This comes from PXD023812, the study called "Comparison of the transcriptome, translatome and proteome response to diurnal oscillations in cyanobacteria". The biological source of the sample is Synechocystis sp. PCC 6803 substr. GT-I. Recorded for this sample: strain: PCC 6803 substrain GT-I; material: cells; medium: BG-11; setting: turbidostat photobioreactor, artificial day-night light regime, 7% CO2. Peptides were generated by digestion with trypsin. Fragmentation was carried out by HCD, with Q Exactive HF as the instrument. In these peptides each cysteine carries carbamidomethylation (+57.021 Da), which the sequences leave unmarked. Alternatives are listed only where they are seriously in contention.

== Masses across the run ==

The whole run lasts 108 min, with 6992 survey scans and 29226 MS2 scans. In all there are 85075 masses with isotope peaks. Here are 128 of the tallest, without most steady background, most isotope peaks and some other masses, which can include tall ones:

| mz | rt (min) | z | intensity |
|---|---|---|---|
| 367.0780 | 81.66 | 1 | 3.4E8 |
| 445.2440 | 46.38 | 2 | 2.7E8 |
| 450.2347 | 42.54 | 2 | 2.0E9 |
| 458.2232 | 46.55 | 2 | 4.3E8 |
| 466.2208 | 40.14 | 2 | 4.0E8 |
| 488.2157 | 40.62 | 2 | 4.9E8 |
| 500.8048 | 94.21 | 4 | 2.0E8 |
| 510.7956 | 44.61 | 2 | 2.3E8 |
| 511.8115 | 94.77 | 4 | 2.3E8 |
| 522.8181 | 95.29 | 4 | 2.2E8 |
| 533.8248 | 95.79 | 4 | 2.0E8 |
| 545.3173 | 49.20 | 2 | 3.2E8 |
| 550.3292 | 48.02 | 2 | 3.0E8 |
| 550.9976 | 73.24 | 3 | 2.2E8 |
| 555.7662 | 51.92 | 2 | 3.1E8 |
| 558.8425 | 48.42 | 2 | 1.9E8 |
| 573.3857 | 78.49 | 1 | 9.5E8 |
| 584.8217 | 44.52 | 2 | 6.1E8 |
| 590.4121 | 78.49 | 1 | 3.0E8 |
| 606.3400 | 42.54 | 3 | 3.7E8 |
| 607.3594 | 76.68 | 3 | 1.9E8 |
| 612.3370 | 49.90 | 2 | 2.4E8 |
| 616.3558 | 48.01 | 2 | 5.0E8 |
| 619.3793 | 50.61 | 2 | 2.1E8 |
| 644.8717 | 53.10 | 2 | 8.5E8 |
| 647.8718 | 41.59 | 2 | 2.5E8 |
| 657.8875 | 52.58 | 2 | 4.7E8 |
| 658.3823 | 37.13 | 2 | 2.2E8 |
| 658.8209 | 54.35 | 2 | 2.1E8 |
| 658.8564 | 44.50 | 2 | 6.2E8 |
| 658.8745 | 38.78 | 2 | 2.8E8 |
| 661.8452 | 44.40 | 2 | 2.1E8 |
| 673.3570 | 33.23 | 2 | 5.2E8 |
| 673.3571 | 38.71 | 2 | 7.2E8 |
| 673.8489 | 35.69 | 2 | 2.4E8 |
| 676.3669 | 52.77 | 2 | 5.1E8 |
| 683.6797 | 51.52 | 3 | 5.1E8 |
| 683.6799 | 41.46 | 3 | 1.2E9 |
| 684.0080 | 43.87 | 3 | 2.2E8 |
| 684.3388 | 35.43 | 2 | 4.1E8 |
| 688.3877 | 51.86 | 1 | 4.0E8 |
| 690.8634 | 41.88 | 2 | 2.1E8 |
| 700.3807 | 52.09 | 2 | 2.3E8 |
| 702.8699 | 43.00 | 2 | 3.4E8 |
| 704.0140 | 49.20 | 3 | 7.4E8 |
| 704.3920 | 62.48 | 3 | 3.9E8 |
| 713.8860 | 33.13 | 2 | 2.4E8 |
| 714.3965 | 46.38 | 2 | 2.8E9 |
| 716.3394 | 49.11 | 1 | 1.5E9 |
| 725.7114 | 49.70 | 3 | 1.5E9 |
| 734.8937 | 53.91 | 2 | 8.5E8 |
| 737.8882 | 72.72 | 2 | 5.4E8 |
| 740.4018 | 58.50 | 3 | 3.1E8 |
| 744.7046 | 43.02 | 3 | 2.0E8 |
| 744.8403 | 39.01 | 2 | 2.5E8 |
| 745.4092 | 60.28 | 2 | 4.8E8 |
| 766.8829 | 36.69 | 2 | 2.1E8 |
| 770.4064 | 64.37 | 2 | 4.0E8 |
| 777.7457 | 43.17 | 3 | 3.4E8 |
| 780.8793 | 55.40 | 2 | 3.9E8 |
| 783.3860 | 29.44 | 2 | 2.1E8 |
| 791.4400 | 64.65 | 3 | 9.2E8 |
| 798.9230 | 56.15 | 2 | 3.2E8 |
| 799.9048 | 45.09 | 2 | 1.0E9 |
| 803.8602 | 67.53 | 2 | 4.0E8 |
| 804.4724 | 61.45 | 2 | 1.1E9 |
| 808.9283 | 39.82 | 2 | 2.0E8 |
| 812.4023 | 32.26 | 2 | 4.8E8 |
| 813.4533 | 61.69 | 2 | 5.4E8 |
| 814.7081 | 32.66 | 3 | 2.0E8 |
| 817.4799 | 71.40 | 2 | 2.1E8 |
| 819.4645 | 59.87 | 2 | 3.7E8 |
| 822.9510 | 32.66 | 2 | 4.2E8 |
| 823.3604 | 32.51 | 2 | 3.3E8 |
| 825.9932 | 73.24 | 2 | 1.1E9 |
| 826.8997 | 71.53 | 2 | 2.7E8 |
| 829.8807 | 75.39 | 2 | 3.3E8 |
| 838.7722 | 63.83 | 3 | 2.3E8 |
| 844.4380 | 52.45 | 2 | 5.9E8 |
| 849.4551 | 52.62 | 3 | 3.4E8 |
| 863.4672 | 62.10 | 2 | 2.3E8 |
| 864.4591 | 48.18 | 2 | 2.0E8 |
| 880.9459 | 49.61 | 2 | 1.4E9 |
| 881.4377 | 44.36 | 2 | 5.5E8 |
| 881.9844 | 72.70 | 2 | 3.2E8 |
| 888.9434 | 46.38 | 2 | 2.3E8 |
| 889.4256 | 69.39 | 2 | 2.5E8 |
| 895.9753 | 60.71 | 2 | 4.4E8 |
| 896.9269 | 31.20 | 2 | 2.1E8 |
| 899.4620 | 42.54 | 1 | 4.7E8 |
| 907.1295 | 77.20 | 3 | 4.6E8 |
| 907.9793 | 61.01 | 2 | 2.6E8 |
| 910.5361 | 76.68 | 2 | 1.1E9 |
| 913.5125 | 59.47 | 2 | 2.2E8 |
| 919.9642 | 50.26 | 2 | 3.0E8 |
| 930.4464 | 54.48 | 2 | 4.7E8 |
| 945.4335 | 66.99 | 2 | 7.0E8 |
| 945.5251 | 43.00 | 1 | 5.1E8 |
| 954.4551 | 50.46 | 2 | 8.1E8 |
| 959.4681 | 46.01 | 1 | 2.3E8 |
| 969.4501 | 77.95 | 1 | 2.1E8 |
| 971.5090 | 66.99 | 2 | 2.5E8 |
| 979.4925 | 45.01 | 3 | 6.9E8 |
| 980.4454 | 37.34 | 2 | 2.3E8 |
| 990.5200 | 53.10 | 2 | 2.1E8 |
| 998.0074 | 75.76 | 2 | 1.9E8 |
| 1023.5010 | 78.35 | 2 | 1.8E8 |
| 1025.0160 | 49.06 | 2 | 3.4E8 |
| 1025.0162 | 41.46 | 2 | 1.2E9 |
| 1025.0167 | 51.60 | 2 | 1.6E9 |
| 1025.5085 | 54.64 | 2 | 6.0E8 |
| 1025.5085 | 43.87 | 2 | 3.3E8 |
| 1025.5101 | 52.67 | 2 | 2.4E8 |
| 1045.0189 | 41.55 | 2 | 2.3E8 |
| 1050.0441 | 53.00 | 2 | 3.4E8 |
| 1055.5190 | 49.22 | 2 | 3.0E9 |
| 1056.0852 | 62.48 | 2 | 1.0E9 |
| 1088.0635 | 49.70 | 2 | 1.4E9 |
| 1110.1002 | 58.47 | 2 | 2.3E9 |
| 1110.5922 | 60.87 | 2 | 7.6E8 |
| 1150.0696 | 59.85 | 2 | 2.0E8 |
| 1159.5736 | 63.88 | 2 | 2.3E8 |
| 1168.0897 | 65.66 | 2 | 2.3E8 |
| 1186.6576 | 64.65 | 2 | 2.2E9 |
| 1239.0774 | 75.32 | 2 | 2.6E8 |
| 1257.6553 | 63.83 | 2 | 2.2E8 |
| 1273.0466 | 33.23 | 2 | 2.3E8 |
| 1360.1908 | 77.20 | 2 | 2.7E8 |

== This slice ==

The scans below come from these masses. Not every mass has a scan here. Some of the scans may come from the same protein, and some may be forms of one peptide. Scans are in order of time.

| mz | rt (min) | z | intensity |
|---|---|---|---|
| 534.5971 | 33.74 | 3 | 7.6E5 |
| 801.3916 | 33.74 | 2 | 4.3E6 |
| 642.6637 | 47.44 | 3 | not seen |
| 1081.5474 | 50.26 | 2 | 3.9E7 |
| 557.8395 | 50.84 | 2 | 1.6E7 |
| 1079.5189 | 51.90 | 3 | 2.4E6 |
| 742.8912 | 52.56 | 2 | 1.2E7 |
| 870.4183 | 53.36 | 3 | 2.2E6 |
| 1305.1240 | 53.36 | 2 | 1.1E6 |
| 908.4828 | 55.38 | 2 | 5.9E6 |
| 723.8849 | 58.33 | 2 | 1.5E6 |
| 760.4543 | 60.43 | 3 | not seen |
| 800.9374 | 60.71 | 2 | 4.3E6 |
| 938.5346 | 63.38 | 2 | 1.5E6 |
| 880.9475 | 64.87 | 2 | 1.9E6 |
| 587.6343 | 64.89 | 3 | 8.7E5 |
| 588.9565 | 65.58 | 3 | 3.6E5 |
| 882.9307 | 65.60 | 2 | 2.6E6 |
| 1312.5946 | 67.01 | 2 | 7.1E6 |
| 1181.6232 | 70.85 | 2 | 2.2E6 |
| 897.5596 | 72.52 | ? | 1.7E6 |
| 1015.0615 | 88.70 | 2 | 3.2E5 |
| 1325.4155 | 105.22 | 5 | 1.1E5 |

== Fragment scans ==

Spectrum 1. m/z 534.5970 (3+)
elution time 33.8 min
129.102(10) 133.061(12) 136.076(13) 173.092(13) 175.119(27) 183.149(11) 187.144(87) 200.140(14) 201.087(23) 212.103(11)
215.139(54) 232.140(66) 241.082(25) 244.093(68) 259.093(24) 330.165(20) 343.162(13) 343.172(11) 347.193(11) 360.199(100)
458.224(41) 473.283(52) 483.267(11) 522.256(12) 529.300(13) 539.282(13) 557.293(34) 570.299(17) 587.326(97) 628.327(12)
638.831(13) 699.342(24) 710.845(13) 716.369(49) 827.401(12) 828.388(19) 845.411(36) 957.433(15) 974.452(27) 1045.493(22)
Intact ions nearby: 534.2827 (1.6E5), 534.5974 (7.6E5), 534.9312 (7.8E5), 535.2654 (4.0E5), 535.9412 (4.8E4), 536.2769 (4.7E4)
Possible sequences:
#1 TLDQVAEEENLQGR (confidence 99%)
Peaks accounted for:
360.199: y3
587.326: y5
187.144: a2
244.093: int. DQ
232.140: y2
215.139: b2
473.283: y4
716.369: y6
458.224: b4
845.411: y7
557.293: b5
175.119: y1
974.452: y8
241.082: int. EE-H2O
699.342: y6-NH3
259.093: int. EE
201.087: int. AE
1045.493: y9
330.165: b3
828.388: y7-NH3
570.299: y5-NH3
957.433: y8-NH3
539.282: b5-H2O
173.092: int. AE-CO
529.300: a5
343.162: int. DQV
827.401: y7-H2O
628.327: b6
343.172: y3-NH3

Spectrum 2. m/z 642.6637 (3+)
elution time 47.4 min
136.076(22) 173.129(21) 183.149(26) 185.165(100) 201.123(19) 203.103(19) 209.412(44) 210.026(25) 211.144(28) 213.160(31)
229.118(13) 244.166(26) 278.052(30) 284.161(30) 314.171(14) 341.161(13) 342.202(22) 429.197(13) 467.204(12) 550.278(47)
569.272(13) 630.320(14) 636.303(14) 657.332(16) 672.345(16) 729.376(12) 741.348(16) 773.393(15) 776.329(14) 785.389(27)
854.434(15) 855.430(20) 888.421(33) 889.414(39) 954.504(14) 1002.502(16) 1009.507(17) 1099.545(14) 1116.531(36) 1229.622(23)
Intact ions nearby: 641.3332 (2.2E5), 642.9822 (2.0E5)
Possible sequences:
#1 LVSGPGWLDIDTGAYHPK (confidence 90%)
Peaks accounted for:
185.165: a2
1116.531: y10
888.421: y8
213.160: b2
785.389: y14 2+
244.166: y2
1229.622: y11
136.076: imm Y
342.202: int. LDI
672.345: y6
773.393: y7
341.161: int. PGW
569.272: int. PGWLD

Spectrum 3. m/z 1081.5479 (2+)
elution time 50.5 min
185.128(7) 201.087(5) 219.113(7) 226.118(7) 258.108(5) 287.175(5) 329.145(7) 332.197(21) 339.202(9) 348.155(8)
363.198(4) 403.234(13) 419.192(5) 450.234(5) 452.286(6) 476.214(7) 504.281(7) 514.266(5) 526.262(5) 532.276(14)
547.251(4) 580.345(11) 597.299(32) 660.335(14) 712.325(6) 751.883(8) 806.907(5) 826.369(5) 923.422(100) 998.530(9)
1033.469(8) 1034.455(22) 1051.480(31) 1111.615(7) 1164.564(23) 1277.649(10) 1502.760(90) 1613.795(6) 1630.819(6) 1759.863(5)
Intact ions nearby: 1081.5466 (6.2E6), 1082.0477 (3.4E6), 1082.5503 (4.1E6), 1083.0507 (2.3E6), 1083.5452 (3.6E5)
Possible sequences: unidentified

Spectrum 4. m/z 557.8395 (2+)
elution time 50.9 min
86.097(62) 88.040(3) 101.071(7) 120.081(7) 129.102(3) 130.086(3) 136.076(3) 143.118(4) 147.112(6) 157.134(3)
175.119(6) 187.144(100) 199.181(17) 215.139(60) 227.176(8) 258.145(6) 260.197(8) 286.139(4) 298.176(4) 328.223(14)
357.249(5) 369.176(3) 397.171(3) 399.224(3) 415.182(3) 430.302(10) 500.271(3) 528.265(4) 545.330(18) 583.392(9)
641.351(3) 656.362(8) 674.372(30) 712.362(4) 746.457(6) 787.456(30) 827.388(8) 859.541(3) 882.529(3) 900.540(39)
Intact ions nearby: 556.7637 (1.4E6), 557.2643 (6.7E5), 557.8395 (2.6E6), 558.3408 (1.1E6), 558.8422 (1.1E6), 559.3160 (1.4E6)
Possible sequences:
#1 TLLIEN[+0.9840]GILK (confidence 99%)
Peaks accounted for:
187.144: a2
86.097: imm L/I
215.139: b2
900.540: y8
674.372: y6
787.456: y7
545.330: y5
199.181: int. LL-CO
328.223: b3
430.302: y4
227.176: int. LL
260.197: y2
656.362: y6-H2O
147.112: y1
286.139: int. N[+0.9840]GI
129.102: y1-H2O
399.224: int. N[+0.9840]GIL
415.182: int. IEN[+0.9840]G
882.529: y8-H2O
130.086: y1-NH3

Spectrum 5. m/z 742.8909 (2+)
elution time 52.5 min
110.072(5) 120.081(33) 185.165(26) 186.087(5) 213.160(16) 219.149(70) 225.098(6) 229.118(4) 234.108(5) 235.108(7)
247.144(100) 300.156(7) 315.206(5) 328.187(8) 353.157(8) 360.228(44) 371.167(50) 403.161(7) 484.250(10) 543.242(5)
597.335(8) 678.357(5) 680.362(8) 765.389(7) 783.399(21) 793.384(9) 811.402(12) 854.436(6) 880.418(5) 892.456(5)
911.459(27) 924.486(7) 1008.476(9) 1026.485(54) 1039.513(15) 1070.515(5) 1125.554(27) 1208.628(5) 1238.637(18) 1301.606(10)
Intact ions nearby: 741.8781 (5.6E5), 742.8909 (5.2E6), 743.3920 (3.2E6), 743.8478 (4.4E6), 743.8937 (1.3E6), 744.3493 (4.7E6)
Possible sequences: no reliable match

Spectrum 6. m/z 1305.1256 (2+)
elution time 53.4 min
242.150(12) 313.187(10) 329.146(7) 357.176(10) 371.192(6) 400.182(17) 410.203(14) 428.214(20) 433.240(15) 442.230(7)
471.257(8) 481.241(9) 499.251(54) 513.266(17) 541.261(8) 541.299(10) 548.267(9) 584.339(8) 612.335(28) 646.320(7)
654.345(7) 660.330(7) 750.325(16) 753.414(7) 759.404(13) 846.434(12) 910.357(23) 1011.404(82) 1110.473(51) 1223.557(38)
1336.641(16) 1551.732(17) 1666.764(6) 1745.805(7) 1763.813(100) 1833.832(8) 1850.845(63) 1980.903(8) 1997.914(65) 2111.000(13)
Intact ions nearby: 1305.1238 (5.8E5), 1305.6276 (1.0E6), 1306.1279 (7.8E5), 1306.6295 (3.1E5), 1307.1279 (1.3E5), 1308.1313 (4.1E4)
Possible sequences:
#1 AAVADAIFSPDSQIIVTCSDDGQTK (confidence 99%)
Peaks accounted for:
1763.813: y16
1011.404: y9
1997.914: y18
1850.845: y17
499.251: b6
1110.473: y10
1223.557: y11
612.335: b7
910.357: y8
428.214: b5
1551.732: y14
1336.641: y12
750.325: y7
433.240: y4
410.203: b5-H2O
759.404: b8
2111.000: y19
242.150: b3
846.434: b9
313.187: b4
357.176: int. AVAD
548.267: y5
481.241: b6-H2O
541.261: int. PDSQI
1833.832: y17-NH3
471.257: a6
584.339: a7
654.345: int. PDSQII
1745.805: y16-H2O
371.192: int. ADAI
1666.764: y15

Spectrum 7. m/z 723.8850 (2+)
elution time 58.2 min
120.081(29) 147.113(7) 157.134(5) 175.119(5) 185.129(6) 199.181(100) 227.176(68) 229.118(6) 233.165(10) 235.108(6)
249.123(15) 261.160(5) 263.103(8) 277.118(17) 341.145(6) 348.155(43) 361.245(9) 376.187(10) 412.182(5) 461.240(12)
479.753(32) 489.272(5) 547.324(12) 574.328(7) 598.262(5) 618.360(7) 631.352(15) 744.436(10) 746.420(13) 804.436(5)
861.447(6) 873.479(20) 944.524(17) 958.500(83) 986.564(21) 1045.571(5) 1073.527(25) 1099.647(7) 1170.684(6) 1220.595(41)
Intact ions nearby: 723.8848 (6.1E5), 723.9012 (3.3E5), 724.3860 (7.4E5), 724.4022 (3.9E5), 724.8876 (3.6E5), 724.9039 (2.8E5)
Possible sequences:
#1 ILFDPDQAWTLK (confidence 99%)
Peaks accounted for:
199.181: a2
958.500: y8
227.176: b2
1220.595: y10
479.753: y8 2+
120.081: imm F
1073.527: y9
746.420: y6
547.324: y4
233.165: int. LF-CO
376.187: int. LFD
361.245: y3
263.103: int. FD
147.113: y1
618.360: y5
235.108: int. FD-CO
861.447: y7
341.145: int. PDQ
412.182: int. PDQA
261.160: int. LF
489.272: b4
598.262: int. PDQAW

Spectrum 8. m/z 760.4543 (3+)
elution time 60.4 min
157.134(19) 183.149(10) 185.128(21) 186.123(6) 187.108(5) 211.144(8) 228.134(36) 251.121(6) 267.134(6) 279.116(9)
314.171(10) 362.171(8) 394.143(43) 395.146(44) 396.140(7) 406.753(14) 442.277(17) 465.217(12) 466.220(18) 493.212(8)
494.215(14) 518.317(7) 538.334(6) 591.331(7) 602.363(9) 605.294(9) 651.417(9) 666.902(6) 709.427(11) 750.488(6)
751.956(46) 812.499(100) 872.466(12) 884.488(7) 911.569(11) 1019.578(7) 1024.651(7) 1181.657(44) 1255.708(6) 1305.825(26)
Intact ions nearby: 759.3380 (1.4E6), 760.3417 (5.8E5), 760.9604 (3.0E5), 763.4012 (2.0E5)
Possible sequences:
#1 ALEYGAIAGKPLALVPLNLSLR (confidence 90%)
Peaks accounted for:
812.499: y7
1305.825: y12
185.128: b2
157.134: a2
406.753: y7 2+
911.569: y8
314.171: b3
605.294: b6
602.363: y5
1024.651: y9
1255.708: b13

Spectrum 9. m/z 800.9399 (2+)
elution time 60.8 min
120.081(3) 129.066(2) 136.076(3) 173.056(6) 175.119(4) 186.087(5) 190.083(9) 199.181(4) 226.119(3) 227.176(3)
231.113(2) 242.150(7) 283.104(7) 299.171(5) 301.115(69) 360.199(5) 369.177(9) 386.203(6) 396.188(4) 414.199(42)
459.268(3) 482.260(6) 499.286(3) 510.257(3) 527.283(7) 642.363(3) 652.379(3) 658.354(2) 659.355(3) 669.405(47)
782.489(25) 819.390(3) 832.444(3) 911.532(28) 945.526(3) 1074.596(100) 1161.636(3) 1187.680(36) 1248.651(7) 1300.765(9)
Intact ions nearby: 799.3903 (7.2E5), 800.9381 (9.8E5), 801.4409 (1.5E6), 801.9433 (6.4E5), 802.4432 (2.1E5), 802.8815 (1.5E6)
Possible sequences:
#1 DGQLIYELPLVNAR (confidence 99%)
Peaks accounted for:
1074.596: y9
301.115: b3
669.405: y6
414.199: b4
1187.680: y10
911.532: y8
782.489: y7
1300.765: y11
242.150: int. QL
527.283: b5
283.104: b3-H2O
386.203: a4
173.056: b2
360.199: y3
299.171: int. GQL
186.087: int. GQ
175.119: y1
396.188: b4-H2O
199.181: int. LI-CO
499.286: a5
227.176: int. LI
819.390: b7
136.076: imm Y
652.379: y6-NH3
510.257: b5-NH3
459.268: y4

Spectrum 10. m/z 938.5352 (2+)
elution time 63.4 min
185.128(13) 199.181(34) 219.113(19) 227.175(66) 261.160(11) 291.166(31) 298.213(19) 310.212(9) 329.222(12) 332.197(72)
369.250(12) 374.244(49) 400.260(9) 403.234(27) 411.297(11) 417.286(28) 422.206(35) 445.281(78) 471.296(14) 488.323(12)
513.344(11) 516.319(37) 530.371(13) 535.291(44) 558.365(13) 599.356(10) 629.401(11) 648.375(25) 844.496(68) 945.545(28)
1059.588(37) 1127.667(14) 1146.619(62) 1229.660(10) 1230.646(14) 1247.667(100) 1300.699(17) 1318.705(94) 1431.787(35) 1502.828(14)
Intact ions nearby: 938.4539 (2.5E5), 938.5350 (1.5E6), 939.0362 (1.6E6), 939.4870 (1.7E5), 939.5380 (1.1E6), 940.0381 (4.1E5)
Possible sequences:
#1 ILFALATSNTPVILMGSK (confidence 99%)
Peaks accounted for:
1247.667: y12
1318.705: y13
445.281: b4
332.197: int. LFA
844.496: y8
227.175: b2
1146.619: y11
374.244: b3
535.291: y5
1059.588: y10
1431.787: y14
422.206: y4
199.181: a2
291.166: y3
417.286: a4
945.545: y9
403.234: int. FALA
648.375: y6
219.113: int. FA
1300.699: y13-H2O
1230.646: y12-NH3
1502.828: y15
185.128: int. AL
558.365: b5
530.371: a5
629.401: b6
261.160: int. LF
1229.660: y12-H2O
310.212: int. PVI

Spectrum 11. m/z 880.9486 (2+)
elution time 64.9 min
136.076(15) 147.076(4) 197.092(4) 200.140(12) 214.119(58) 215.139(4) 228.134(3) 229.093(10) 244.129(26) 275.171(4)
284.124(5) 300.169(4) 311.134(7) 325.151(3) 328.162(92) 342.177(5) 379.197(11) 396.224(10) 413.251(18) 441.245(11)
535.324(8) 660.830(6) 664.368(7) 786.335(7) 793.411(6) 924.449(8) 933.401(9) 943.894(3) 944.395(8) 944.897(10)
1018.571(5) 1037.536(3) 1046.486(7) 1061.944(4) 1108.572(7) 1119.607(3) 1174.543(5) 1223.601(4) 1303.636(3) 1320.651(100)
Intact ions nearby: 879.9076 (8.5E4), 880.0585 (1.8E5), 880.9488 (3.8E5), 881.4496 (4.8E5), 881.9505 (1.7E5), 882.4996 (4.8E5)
Possible sequences:
#1 VNNIPDALMEEFLQK (confidence 99%)
Peaks accounted for:
1320.651: y11
328.162: b3
214.119: b2
413.251: a4
200.140: int. NI-CO
441.245: b4
229.093: int. NN
924.449: y7
535.324: y4
1108.572: y9
311.134: b3-NH3
664.368: y5
660.830: y11 2+
793.411: y6
342.177: int. NNI
284.124: int. PDA
197.092: b2-NH3
275.171: y2
300.169: a3
1223.601: y10
1303.636: y11-NH3
1037.536: y8
228.134: int. NI

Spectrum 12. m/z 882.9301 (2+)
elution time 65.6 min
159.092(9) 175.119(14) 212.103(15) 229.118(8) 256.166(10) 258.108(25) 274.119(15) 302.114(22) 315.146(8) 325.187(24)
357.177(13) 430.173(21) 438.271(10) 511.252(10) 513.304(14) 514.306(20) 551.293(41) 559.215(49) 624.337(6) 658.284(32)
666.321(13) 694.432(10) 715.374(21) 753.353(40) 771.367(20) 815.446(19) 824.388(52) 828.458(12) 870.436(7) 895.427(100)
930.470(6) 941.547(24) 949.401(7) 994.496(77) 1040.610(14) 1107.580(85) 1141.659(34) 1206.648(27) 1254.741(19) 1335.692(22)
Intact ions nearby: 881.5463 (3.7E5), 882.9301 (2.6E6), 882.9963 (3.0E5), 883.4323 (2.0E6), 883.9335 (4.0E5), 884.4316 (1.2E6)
Possible sequences:
#1 DWQEVLVAASDGTFAR (confidence 99%)
Peaks accounted for:
895.427: y9
1107.580: y11
994.496: y10
824.388: y8
559.215: b4
551.293: y5
753.353: y7
658.284: b5
1206.648: y12
258.108: int. QE
302.114: b2
1335.692: y13
430.173: b3
771.367: b6
274.119: a2
175.119: y1
357.177: int. QEV
666.321: y6
159.092: imm W
229.118: int. EV
315.146: int. WQ
870.436: b7
Looks chimeric with: ADPNLLTVILPQSLDR [z=2] - b5 511.252, b6 624.337, y6 715.374, y7 828.458, y8 941.547, y9 1040.610, y10 1141.659, y11 1254.741

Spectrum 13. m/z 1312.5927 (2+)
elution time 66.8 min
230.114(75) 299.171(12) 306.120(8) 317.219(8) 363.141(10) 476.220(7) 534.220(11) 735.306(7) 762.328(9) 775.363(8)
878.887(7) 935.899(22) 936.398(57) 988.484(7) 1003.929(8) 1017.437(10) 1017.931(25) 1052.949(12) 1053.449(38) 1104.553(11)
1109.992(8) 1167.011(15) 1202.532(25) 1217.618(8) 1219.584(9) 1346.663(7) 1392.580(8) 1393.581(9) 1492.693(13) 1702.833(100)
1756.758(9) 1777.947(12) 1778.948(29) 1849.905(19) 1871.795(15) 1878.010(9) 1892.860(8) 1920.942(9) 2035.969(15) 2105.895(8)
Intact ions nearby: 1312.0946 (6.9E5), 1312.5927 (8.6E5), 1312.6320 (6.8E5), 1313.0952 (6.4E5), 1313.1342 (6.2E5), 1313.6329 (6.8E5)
Possible sequences: unknown
Part of the spectrum fits: EFAQLDAFPICLDTQDTEEIIR [z=2] - b7 775.363, y9 1104.553, y10 1219.584, y12 1492.693, y14 1702.833, y15 1849.905, y16 1920.942, y17 2035.969

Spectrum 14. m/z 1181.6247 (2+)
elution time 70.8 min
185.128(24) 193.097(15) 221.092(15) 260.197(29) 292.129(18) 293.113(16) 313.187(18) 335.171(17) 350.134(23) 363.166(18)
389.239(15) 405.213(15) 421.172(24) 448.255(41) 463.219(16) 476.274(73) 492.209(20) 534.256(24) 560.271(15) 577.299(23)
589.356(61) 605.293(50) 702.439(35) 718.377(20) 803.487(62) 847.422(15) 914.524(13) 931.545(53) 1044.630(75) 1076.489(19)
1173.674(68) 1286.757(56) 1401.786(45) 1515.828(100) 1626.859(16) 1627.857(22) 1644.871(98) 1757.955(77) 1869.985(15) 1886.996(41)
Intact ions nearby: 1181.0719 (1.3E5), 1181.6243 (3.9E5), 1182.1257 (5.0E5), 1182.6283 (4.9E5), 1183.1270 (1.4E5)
Possible sequences:
#1 LAAGYELENDLELQTLLSELK (confidence 99%)
Peaks accounted for:
1515.828: y13
1644.871: y14
1757.955: y15
1044.630: y9
476.274: y4
1173.674: y10
803.487: y7
589.356: y5
1286.757: y11
931.545: y8
605.293: b6
1401.786: y12
702.439: y6
260.197: y2
185.128: b2
421.172: int. AGYE
577.299: a6
350.134: int. GYE
1627.857: y14-NH3
718.377: b7
1076.489: b10
363.166: int. AAGY
292.129: int. AGY
313.187: b4
463.219: int. GYEL
293.113: int. YE
1626.859: y14-H2O
389.239: y3
221.092: int. GY
193.097: int. GY-CO
847.422: b8
914.524: y8-NH3

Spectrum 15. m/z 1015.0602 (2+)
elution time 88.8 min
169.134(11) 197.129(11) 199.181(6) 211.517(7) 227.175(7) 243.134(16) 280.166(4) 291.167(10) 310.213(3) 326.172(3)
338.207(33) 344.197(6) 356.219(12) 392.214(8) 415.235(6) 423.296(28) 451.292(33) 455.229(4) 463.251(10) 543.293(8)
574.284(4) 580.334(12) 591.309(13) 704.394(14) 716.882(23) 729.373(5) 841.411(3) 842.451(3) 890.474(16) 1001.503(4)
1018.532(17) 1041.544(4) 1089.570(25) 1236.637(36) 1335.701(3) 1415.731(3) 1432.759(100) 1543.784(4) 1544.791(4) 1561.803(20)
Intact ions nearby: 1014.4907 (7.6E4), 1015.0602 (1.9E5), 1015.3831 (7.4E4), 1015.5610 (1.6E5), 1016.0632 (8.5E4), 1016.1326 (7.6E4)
Possible sequences:
#1 QILIEPVFAQWIQATSGK (confidence 99%)
Peaks accounted for:
1432.759: y13
1236.637: y11
451.292: b4-NH3
338.207: b3-NH3
1089.570: y10
716.882: y13 2+
1561.803: y14
1018.532: y9
243.134: int. IE
890.474: y8
704.394: y7
591.309: y6
356.219: int. LIE
580.334: b5-NH3
169.134: int. PV-CO
197.129: int. PV
291.167: y3
463.251: y5
543.293: int. PVFAQ
392.214: y4
227.175: int. IL
199.181: int. IL-CO
415.235: int. PVFA
344.197: int. PVF
729.373: int. PVFAQW
1544.791: y14-H2O 13C
574.284: y6-NH3
1543.784: y14-H2O
1001.503: y9-NH3
1335.701: y12
1415.731: y13-NH3
326.172: int. EPV

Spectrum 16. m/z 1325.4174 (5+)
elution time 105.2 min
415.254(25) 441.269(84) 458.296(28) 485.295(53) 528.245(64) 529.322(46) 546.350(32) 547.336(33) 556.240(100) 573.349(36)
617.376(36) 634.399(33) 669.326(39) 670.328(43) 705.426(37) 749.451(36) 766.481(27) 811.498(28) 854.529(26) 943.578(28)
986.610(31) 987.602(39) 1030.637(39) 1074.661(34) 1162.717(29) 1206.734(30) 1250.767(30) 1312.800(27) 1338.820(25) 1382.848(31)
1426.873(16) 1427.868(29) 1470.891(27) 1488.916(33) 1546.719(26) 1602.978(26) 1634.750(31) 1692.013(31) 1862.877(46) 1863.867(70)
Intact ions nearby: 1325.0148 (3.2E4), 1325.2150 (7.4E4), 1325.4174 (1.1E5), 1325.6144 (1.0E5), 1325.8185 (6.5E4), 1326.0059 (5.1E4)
Possible sequences: unidentified

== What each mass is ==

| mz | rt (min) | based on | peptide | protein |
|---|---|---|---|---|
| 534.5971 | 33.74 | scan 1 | TLDQVAEEENLQGR | Slr0907 protein (Q55374) |
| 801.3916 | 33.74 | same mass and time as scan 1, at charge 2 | TLDQVAEEENLQGR | Slr0907 protein (Q55374) |
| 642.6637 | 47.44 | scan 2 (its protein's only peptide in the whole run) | LVSGPGWLDIDTGAYHPK | Sll1387 protein (P74150) (rests on one peptide) |
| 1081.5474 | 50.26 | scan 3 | unknown | - |
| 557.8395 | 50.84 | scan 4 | TLLIEN[+0.9840]GILK | slr1322 |
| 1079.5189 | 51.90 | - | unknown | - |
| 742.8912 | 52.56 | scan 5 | unknown | - |
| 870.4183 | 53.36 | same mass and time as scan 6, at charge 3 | AAVADAIFSPDSQIIVTCSDDGQTK | slr1409 |
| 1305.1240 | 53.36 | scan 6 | AAVADAIFSPDSQIIVTCSDDGQTK | slr1409 |
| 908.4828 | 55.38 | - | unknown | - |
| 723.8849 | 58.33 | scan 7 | ILFDPDQAWTLK | pyrC' |
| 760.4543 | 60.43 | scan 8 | ALEYGAIAGKPLALVPLNLSLR | pyrC' |
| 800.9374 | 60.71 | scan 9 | DGQLIYELPLVNAR | slr1409 |
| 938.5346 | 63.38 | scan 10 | ILFALATSNTPVILMGSK | Slr0907 protein (Q55374) |
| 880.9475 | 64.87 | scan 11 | VNNIPDALMEEFLQK | Slr0907 protein (Q55374) |
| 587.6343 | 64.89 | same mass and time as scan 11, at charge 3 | VNNIPDALMEEFLQK | Slr0907 protein (Q55374) |
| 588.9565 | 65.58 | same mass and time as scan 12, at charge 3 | DWQEVLVAASDGTFAR | slr1322 |
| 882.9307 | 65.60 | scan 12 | DWQEVLVAASDGTFAR | slr1322 |
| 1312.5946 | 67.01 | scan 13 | unknown | - |
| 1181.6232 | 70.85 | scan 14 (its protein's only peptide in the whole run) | LAAGYELENDLELQTLLSELK | Slr0680 protein (P72944) (rests on one peptide) |
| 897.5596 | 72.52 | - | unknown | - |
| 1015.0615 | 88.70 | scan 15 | QILIEPVFAQWIQATSGK | psaB |
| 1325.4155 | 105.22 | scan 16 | unknown | - |

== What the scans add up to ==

- Scans 1, 10 and 11: 3 peptides of Slr0907 protein (slr0907, Q55374). These scans cover residues 515-529, 676-693 and 907-920 of its 1014 residues.
- Scans 4 and 12: 2 peptides of Metalloprotease slr1322 (slr1322, P74002). These scans cover residues 179-194 and 333-342 of its 489 residues.
- Scans 6 and 9: 2 peptides of WD repeat-containing protein slr1409 (slr1409, P73594). These scans cover residues 132-156 and 284-297 of its 326 residues.
- Scans 7 and 8: 2 peptides of Probable dihydroorotase-like protein (pyrC', P72934). These scans cover residues 188-209 and 403-414 of its 441 residues.